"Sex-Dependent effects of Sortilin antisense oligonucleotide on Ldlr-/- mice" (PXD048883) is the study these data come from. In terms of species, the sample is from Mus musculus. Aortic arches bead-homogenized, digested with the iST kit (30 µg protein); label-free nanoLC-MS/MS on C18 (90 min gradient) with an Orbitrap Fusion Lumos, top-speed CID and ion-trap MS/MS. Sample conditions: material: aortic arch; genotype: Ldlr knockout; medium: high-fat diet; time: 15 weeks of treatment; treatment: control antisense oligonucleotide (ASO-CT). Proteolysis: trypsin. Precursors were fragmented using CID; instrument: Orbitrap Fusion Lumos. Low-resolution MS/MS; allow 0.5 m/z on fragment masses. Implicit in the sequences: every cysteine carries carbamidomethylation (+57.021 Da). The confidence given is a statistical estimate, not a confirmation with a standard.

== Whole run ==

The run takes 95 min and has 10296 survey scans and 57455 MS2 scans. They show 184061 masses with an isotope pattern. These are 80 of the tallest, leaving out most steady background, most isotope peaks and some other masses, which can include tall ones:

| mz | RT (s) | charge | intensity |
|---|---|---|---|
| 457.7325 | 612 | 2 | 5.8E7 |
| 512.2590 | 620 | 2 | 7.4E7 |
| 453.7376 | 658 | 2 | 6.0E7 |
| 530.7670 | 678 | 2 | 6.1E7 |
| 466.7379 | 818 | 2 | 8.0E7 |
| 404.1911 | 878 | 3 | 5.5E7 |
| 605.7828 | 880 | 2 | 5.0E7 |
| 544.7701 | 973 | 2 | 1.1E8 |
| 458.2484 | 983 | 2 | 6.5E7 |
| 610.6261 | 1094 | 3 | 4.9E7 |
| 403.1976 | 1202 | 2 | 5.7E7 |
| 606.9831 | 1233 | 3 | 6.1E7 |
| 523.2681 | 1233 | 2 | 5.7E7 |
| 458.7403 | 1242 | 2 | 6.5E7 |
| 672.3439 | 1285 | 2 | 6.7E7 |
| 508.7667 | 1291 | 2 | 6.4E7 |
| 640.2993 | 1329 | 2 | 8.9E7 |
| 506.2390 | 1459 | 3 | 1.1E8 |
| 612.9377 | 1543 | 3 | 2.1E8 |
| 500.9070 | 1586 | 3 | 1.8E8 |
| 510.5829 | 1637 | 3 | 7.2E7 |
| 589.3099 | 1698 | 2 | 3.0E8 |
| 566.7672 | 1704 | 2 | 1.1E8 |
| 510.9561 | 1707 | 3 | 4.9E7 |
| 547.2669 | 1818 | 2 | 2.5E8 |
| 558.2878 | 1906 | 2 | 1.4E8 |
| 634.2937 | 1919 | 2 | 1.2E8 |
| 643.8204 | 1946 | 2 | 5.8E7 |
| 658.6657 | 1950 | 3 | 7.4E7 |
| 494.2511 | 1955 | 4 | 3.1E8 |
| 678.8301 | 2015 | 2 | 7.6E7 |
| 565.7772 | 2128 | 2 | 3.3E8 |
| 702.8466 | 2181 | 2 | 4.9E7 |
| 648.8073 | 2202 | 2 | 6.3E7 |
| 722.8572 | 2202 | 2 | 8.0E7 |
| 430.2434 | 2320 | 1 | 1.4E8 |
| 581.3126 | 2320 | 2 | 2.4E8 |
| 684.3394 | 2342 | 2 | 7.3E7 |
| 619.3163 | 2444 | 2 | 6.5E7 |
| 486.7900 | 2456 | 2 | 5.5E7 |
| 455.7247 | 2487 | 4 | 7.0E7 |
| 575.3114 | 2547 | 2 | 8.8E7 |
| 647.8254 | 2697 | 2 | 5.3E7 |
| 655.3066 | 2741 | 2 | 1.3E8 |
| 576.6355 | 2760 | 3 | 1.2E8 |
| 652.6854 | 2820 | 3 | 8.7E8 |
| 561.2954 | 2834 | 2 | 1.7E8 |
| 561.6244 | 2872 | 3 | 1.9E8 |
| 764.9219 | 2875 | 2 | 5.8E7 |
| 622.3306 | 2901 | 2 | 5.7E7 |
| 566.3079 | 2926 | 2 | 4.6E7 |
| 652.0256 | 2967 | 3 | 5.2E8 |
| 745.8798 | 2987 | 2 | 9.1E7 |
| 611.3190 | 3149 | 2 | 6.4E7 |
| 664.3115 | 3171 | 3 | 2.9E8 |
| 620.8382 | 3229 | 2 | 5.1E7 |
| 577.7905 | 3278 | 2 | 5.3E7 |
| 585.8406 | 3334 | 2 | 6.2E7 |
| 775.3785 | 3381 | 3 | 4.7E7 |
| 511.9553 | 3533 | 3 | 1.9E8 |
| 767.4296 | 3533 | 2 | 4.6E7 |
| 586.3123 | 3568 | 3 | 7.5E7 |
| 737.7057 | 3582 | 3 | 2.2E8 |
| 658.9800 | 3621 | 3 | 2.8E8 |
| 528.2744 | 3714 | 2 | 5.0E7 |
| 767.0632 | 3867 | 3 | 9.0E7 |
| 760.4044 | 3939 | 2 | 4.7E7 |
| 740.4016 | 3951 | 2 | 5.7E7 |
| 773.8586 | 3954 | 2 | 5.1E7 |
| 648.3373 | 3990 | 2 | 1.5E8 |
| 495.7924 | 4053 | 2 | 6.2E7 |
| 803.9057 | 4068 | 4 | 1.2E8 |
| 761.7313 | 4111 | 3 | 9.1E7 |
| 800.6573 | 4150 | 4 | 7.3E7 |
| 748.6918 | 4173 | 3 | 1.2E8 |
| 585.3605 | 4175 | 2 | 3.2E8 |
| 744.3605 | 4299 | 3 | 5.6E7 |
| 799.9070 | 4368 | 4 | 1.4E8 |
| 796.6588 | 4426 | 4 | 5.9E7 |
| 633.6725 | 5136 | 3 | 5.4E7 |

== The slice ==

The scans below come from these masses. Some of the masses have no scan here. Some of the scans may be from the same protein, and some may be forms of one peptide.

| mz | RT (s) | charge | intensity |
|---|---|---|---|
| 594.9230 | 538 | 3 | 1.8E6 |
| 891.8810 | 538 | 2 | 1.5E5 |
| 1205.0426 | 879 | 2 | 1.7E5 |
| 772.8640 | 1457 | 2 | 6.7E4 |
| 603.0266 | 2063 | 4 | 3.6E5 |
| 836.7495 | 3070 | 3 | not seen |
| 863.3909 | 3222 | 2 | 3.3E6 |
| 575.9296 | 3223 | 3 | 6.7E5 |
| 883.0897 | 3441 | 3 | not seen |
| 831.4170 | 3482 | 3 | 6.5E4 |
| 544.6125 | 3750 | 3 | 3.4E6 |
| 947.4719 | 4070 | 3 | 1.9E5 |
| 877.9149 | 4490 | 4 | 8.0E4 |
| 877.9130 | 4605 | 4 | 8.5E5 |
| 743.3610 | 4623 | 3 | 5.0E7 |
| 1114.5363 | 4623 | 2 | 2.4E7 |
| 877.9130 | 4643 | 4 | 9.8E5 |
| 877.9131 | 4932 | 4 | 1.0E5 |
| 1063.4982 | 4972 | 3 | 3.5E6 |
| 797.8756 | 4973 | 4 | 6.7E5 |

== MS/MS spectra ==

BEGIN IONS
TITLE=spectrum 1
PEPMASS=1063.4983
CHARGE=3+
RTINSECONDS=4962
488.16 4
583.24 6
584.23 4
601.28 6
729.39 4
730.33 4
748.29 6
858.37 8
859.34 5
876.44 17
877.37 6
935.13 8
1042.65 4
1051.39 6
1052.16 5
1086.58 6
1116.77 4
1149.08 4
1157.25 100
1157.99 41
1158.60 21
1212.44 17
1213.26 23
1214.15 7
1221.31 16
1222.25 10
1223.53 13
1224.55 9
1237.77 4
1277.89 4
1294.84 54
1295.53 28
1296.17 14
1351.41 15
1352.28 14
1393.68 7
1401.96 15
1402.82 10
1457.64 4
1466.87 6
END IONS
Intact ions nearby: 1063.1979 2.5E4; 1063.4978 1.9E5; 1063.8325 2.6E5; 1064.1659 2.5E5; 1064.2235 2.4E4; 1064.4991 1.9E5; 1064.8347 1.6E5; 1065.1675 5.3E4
Interpreted peaks: 1086.58 is y9; 1223.53 is y10; 1393.68 is y12; 1157.25 is y21^2; 1221.31 is y22^2; 1294.84 is y23^2; 1351.41 is y24^2; 1401.96 is y25^2; 488.16 is b4; 601.28 is b5; 748.29 is b6; 876.44 is b7; 1116.77 is b20^2; 583.24 is b5-H2O; 730.33 is b6-H2O; 858.37 is b7-H2O; 1157.99 is b21-H2O^2; 877.37 is b7+i; 1224.55 is y10+i
Interpretation: CPETLFQPSFIGMESAGIHETTYNSIMK
Assignment confidence: highly likely, 90%

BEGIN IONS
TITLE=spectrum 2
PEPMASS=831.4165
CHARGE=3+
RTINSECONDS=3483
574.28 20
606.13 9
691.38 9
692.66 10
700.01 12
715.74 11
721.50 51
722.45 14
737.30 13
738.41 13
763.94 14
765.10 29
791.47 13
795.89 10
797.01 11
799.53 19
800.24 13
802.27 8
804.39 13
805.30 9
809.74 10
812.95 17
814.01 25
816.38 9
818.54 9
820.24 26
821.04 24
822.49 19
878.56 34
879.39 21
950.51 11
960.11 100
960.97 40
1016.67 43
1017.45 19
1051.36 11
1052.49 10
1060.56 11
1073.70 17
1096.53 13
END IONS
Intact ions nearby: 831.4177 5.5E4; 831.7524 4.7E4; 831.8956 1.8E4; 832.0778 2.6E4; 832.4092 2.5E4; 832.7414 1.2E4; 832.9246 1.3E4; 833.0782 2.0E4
Interpreted peaks: 721.50 is y14^2; 765.10 is y15^2; 878.56 is y17^2; 960.11 is y18^2; 1016.67 is y19^2; 574.28 is b5; 737.30 is b6; 1051.36 is b9
Interpretation: SEMLLYVQSGPVSQDATLTSHTK
Assignment confidence: highly likely, 90%

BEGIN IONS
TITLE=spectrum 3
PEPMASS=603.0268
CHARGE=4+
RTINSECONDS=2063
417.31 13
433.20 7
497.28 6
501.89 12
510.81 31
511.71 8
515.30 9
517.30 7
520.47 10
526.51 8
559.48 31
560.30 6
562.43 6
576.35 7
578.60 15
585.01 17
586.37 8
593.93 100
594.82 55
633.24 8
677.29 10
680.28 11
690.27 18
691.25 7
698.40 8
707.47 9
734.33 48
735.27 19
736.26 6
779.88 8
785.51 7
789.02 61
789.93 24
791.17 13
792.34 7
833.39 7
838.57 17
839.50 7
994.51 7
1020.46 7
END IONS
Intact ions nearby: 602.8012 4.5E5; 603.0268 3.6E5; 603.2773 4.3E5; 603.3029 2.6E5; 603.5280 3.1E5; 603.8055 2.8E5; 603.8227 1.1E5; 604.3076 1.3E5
Interpreted peaks: 433.20 is y4; 562.43 is y5; 677.29 is y6; 734.33 is y7; 833.39 is y8; 417.31 is y8^2; 707.47 is b13^2; 789.02 is b14^2; 838.57 is b15^2; 559.48 is b15^3; 578.60 is b16^3; 698.40 is b13-H2O^2; 779.88 is b14-H2O^2; 735.27 is y7+i
Interpretation: (+42.01)-HQGVMVGM(+15.99)GQKDSYVGDEAQSK
Assignment confidence: more likely than not, 75%
Other candidates: (+42.01)-HQGVM(+15.99)VGMGQKDSYVGDEAQSK, less likely, 15%

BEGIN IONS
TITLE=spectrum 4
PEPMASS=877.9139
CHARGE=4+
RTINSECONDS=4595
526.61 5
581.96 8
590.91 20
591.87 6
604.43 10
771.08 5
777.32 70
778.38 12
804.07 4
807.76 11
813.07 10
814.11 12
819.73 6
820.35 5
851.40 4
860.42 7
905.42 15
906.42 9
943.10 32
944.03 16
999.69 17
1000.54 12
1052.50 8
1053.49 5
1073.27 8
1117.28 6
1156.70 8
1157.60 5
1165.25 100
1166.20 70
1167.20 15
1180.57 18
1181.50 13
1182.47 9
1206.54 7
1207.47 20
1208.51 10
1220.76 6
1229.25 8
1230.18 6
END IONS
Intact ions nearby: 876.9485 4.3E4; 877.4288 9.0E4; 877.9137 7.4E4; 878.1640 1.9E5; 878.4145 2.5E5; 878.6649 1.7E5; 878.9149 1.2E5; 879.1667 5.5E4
Interpreted peaks: 943.10 is y17^2; 999.69 is y18^2; 1073.27 is y19^2; 1165.25 is y21^2; 777.32 is y21^3; 1229.25 is y22^2; 905.42 is b7; 1052.50 is b8; 1180.57 is b9; 590.91 is b9^2; 813.07 is b13^2; 1206.54 is y10-NH3; 906.42 is b7+i; 1053.49 is b8+i; 1181.50 is b9+i
Interpretation: FR(+0.98)CPETLFQPSFIGM(+15.99)ESAGIHETTYNSIMK
Assignment confidence: less likely, 20%
Other candidates: FR(+0.98)CPETLFQPSFIGMESAGIHETTYNSIM(+15.99)K, less likely, 15%

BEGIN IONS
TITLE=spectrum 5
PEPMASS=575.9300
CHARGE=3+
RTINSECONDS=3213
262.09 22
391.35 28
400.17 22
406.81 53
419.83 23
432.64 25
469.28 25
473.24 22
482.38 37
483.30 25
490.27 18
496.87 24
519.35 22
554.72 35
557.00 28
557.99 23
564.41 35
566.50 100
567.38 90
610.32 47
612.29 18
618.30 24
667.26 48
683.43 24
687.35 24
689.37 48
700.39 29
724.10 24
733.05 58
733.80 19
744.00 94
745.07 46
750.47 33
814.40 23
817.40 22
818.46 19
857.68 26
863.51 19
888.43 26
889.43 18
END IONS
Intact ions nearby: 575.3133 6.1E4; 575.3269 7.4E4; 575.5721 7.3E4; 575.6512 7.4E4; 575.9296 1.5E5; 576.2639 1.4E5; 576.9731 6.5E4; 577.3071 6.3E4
Interpreted peaks: 618.30 is y5; 689.37 is y6; 817.40 is y7; 888.43 is y8; 610.32 is y11^2; 667.26 is y12^2; 733.05 is y13^2; 262.09 is b2; 419.83 is b7^2; 519.35 is b9^2; 554.72 is b10^2; 612.29 is b11^2; 490.27 is b4-NH3; 889.43 is y8+i
Interpretation: NFMNSPM(+15.99)AQADWVAK
Assignment confidence: almost certain, 98%

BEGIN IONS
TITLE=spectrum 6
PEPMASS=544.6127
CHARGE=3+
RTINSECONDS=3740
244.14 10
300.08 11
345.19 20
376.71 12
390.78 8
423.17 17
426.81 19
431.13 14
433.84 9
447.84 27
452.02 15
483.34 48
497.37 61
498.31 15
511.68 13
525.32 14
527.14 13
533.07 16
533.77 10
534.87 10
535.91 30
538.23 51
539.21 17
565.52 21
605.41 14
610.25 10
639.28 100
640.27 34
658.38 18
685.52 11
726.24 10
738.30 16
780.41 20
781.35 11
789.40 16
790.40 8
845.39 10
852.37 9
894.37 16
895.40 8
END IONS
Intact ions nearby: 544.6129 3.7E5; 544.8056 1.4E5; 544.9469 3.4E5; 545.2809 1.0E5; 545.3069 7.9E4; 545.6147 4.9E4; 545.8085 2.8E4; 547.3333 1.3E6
Interpreted peaks: -
Interpretation: no reliable match

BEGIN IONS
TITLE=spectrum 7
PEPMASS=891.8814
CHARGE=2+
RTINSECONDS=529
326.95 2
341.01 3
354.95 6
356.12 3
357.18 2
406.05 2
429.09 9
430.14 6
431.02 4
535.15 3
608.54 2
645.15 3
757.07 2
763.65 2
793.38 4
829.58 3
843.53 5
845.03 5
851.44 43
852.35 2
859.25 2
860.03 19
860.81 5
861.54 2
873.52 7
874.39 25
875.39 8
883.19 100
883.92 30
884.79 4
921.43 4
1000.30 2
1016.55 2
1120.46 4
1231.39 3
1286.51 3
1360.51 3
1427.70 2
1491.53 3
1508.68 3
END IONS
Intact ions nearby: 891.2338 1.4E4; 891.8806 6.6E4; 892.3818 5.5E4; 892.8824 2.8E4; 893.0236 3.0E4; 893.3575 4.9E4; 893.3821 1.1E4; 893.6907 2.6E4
Interpreted peaks: 406.05 is y3; 535.15 is y4; 793.38 is y6; 921.43 is y7; 1120.46 is y9; 645.15 is b5-H2O; 1231.39 is b10-NH3; 1360.51 is b11-NH3; 1491.53 is b12-NH3; 883.19 is precursor-H2O^2
Interpretation: QEEEM(+15.99)QAKEEEMQK
Assignment confidence: almost certain, 99%

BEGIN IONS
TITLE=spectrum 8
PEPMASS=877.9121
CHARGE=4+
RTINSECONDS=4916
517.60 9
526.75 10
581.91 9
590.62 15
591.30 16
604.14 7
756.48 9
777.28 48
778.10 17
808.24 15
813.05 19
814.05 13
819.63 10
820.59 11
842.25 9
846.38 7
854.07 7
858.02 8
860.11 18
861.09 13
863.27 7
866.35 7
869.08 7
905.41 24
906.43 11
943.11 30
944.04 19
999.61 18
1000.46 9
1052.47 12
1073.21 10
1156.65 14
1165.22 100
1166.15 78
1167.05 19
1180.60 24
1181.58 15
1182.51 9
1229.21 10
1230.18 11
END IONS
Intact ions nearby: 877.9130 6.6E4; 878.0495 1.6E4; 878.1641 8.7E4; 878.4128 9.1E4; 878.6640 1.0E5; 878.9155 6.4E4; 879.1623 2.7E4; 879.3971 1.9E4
Interpreted peaks: 943.11 is y17^2; 999.61 is y18^2; 1073.21 is y19^2; 1165.22 is y21^2; 777.28 is y21^3; 1229.21 is y22^2; 869.08 is y23^3; 905.41 is b7; 1052.47 is b8; 526.75 is b8^2; 1180.60 is b9; 756.48 is b12^2; 813.05 is b13^2; 846.38 is b22^3; 906.43 is b7+i; 1181.58 is b9+i
Interpretation: FR(+0.98)CPETLFQPSFIGMESAGIHETTYNSIM(+15.99)K
Assignment confidence: less likely, 20%
Other candidates: FR(+0.98)CPETLFQPSFIGM(+15.99)ESAGIHETTYNSIMK, less likely, 15%

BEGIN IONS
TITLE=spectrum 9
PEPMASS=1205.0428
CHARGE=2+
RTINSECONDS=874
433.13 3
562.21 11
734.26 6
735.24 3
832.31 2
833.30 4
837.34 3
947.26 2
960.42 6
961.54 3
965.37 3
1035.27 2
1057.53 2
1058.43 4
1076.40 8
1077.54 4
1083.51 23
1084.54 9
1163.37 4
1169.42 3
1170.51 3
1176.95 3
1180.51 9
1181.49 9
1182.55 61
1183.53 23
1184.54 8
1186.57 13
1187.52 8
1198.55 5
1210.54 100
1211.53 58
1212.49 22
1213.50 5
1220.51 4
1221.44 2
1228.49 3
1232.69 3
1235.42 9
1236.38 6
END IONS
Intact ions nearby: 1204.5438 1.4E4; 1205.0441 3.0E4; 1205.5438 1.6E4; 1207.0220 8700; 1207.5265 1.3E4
Interpreted peaks: 433.13 is y4; 562.21 is y5; 734.26 is y7; 833.30 is y8; 1198.55 is y11; 1180.51 is y11-H2O; 1181.49 is y11-NH3; 1083.51 is y10 or b10; 735.24 is y7+i
Interpretation: (+42.01)-HQGVM(+15.99)VGMGQKDSYVGDEAQSK
Assignment confidence: about even, 50%
Other candidates: (+42.01)-HQGVMVGM(+15.99)GQKDSYVGDEAQSK, about even, 40%

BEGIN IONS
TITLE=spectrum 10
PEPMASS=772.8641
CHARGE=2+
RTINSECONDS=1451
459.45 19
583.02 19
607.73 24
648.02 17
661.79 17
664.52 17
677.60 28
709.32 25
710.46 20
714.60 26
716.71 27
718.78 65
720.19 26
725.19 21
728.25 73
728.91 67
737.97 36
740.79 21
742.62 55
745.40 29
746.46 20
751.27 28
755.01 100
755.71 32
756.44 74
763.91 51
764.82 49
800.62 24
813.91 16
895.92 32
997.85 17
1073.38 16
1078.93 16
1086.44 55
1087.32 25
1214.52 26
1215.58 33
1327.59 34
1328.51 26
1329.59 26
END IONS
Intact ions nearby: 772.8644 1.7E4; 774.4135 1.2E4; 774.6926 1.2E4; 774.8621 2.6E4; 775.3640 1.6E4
Interpreted peaks: 459.45 is y4; 800.62 is y7; 745.40 is b6; 1086.44 is b9; 1214.52 is b10; 607.73 is b10^2; 1327.59 is b11; 664.52 is b11^2; 763.91 is precursor-H2O^2; 1087.32 is b9+i; 1328.51 is b11+i
Interpretation: LEEEEDRGQQLQA
Assignment confidence: almost certain, 99%

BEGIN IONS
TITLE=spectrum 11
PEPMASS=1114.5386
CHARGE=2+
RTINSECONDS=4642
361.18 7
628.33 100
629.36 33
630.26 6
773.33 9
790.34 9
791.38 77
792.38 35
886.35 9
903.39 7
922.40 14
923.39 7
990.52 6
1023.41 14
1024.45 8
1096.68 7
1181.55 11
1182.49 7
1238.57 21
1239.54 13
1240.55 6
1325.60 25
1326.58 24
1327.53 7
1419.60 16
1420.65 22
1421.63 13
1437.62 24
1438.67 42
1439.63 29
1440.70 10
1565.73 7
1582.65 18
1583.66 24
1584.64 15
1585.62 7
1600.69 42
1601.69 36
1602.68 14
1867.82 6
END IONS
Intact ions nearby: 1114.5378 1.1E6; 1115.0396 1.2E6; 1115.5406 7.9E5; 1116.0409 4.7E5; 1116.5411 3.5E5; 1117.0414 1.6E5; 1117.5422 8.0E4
Interpreted peaks: 361.18 is y3; 628.33 is y6; 791.38 is y7; 922.40 is y8; 1023.41 is y9; 1181.55 is y11; 1238.57 is y12; 1325.60 is y13; 1438.67 is y14; 790.34 is b7; 903.39 is b8; 990.52 is b9; 1437.62 is b14; 1600.69 is b15; 1867.82 is b18; 886.35 is b8-NH3; 1419.60 is b14-H2O; 1582.65 is b15-H2O; 1583.66 is b15-NH3; 773.33 is b7-NH3 or y7-H2O; 1420.65 is b14-NH3 or y14-H2O; 629.36 is y6+i; 792.38 is y7+i; 923.39 is y8+i; 1024.45 is y9+i; 1182.49 is y11+i; 1239.54 is y12+i; 1326.58 is y13+i; 1439.63 is y14+i; 1584.64 is b15-NH3+i; 1601.69 is b15+i
Interpretation: DLYANNVLSGGTTMYPGIADR
Assignment confidence: highly likely, 90%

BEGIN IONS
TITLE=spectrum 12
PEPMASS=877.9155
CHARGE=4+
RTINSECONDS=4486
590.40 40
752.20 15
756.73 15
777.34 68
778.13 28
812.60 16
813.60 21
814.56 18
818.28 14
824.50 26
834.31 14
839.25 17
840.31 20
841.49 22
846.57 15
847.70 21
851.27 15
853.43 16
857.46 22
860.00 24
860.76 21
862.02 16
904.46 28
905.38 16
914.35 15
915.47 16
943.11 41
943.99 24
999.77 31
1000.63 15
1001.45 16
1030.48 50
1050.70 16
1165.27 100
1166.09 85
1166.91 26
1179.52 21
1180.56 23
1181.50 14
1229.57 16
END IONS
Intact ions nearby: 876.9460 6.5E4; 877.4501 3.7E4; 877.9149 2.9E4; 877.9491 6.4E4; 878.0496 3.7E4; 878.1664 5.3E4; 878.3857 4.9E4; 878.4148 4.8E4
Interpreted peaks: 914.35 is y16^2; 943.11 is y17^2; 999.77 is y18^2; 1165.27 is y21^2; 777.34 is y21^3; 1229.57 is y22^2; 904.46 is b7; 1179.52 is b9; 590.40 is b9^2; 812.60 is b13^2; 905.38 is b7+i
Interpretation: FRCPETLFQPSFIGMESAGIHETTYNSIM(+15.99)K with an M+1 precursor
Assignment confidence: about even, 50%

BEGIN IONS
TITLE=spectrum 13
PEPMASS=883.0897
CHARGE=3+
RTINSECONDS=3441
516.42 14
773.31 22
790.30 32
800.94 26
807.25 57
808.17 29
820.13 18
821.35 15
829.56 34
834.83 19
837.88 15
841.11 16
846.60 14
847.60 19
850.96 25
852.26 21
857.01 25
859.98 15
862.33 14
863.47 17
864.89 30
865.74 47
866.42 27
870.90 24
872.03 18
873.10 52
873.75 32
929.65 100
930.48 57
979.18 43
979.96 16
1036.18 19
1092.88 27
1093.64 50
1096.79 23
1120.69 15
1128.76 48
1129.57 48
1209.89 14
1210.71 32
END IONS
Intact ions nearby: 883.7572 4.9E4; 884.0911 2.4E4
Interpreted peaks: 516.42 is y9^2; 800.94 is y14^2; 829.56 is y15^2; 873.10 is y16^2; 929.65 is y17^2; 979.18 is y18^2; 1036.18 is y19^2; 1092.88 is y20^2; 1128.76 is y21^2; 1209.89 is y22^2; 807.25 is y22^3; 790.30 is b7; 773.31 is b7-NH3
Interpretation: DLYANNVLSGGTTM(+15.99)YPGIADRM(+15.99)QK
Assignment confidence: highly likely, 90%

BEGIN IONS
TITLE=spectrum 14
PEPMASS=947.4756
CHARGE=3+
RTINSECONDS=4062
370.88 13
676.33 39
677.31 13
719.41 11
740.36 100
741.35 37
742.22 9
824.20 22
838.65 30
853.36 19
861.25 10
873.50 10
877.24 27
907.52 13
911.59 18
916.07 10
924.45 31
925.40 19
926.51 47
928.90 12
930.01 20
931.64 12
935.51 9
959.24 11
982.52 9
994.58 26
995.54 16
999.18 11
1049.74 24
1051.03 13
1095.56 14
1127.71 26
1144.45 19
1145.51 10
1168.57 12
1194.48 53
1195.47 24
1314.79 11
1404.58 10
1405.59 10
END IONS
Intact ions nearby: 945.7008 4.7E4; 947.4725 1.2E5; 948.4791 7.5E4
Interpreted peaks: 740.36 is y6; 370.88 is y6^2; 853.36 is y7; 924.45 is y8; 1144.45 is y10; 824.20 is y14^2; 873.50 is y15^2; 999.18 is y17^2; 1049.74 is y18^2; 1127.71 is y20^2; 838.65 is y23^3; 1314.79 is y24^2; 1095.56 is b11; 1194.48 is b12; 1404.58 is b14; 959.24 is b18^2; 994.58 is b19^2; 1051.03 is b20^2; 741.35 is y6+i; 925.40 is y8+i; 1145.51 is y10+i; 1195.47 is b12+i; 1405.59 is b14+i
Interpretation: VLDSGDGVTHNVPIYEGYALPHAIM(+15.99)R
Assignment confidence: highly likely, 90%
Other candidates: VLDSGDGVTHNVPIYEGYALP(+15.99)HAIMR, less likely, 10%

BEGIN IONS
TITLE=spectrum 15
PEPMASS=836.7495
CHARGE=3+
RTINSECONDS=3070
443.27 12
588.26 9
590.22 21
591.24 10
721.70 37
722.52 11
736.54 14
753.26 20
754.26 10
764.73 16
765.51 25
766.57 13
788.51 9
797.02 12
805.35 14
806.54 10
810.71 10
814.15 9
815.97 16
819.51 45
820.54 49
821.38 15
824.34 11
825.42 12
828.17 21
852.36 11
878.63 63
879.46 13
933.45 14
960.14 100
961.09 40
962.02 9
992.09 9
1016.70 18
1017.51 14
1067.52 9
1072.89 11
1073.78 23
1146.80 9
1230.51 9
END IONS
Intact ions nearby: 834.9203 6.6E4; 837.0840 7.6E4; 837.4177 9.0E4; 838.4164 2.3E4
Against scan 2, this peptide measures about 16.00 Da heavier. The peaks in common include that scan's y14^2, y17^2, y18^2 and y19^2. Moved by the same mass: that scan's b5 to 590.22, b6 to 753.26, b9 to 1067.52.
Interpreted peaks: 721.70 is y14^2; 878.63 is y17^2; 960.14 is y18^2; 1016.70 is y19^2; 1146.80 is y21^2; 590.22 is b5; 753.26 is b6; 852.36 is b7; 1067.52 is b9; 764.73 is y15^2 or y21^3; 591.24 is b5+i; 754.26 is b6+i
Interpretation: SEM(+15.99)LLYVQSGPVSQDATLTSHTK
Assignment confidence: highly likely, 90%

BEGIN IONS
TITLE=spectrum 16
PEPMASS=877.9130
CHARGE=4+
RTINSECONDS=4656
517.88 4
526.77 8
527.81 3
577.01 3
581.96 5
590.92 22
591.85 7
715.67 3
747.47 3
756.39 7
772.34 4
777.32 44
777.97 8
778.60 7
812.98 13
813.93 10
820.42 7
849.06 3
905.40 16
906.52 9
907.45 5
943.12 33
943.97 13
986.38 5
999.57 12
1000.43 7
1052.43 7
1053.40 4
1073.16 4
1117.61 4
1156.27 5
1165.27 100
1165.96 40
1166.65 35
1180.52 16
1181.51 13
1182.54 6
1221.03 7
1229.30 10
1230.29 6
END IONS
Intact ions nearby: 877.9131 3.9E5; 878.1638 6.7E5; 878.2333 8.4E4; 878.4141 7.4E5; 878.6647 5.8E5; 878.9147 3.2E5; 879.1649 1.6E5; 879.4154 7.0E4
Interpreted peaks: 849.06 is y15^2; 943.12 is y17^2; 999.57 is y18^2; 1073.16 is y19^2; 1165.27 is y21^2; 777.32 is y21^3; 1229.30 is y22^2; 905.40 is b7; 1052.43 is b8; 526.77 is b8^2; 1180.52 is b9; 590.92 is b9^2; 756.39 is b12^2; 812.98 is b13^2; 906.52 is b7+i; 1053.40 is b8+i; 1181.51 is b9+i
Interpretation: FR(+0.98)CPETLFQPSFIGMESAGIHETTYNSIM(+15.99)K
Assignment confidence: less likely, 20%
Other candidates: FR(+0.98)CPETLFQPSFIGM(+15.99)ESAGIHETTYNSIMK, less likely, 10%

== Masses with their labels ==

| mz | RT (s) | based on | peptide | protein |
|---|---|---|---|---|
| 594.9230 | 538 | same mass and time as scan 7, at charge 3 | QEEEM(+15.99)QAKEEEMQK | Myh11 |
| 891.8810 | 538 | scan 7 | QEEEM(+15.99)QAKEEEMQK | Myh11 |
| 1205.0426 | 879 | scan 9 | (+42.01)-HQGVM(+15.99)VGMGQKDSYVGDEAQSK (site uncertain) | Acta2 (or a close relative) |
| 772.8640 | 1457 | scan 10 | LEEEEDRGQQLQA | a variant or close relative of Myh11 |
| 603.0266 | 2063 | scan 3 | (+42.01)-HQGVMVGM(+15.99)GQKDSYVGDEAQSK (site uncertain) | Acta2 (or a close relative) |
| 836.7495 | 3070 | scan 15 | SEM(+15.99)LLYVQSGPVSQDATLTSHTK | Svil |
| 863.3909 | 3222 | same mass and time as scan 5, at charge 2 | NFMNSPM(+15.99)AQADWVAK | Myh11 |
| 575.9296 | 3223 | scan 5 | NFMNSPM(+15.99)AQADWVAK | Myh11 |
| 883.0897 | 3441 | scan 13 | DLYANNVLSGGTTM(+15.99)YPGIADRM(+15.99)QK | Acta2 (or a close relative) |
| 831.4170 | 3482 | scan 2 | SEMLLYVQSGPVSQDATLTSHTK | Svil |
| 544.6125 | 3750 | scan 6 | unknown | - |
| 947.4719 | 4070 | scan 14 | VLDSGDGVTHNVPIYEGYALPHAIM(+15.99)R (site uncertain) | Acta2 (or a close relative) |
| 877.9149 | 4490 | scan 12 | FRCPETLFQPSFIGMESAGIHETTYNSIM(+15.99)K with an M+1 precursor (uncertain) | Acta2 (or a close relative), if the peptide is right |
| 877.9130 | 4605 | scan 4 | FR(+0.98)CPETLFQPSFIGM(+15.99)ESAGIHETTYNSIMK (only a guess) | Acta2 (or a close relative), if the peptide is right |
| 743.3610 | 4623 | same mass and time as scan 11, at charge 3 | DLYANNVLSGGTTMYPGIADR | Acta2 (or a close relative) |
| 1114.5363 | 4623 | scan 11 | DLYANNVLSGGTTMYPGIADR | Acta2 (or a close relative) |
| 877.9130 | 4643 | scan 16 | FR(+0.98)CPETLFQPSFIGMESAGIHETTYNSIM(+15.99)K (only a guess) | Acta2 (or a close relative), if the peptide is right |
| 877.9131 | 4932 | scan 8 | FR(+0.98)CPETLFQPSFIGMESAGIHETTYNSIM(+15.99)K (only a guess) | Acta2 (or a close relative), if the peptide is right |
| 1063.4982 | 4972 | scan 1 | CPETLFQPSFIGMESAGIHETTYNSIMK | Acta2 (or a close relative) |
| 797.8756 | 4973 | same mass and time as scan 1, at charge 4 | CPETLFQPSFIGMESAGIHETTYNSIMK | Acta2 (or a close relative) |

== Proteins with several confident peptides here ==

- Scans 1, 3, 9, 11, 13 and 14: 5 peptides of Actin, aortic smooth muscle (Acta2, P62737). These scans cover residues 42-63, 154-179, 259-286 and 294-317 of its 377 residues. Each could also come from a close relative. Scans 4, 8, 12 and 16 may belong here too.
- Scans 5, 7 and 10: 3 peptides of Myosin-11 (Myh11, O08638) or of its close relatives.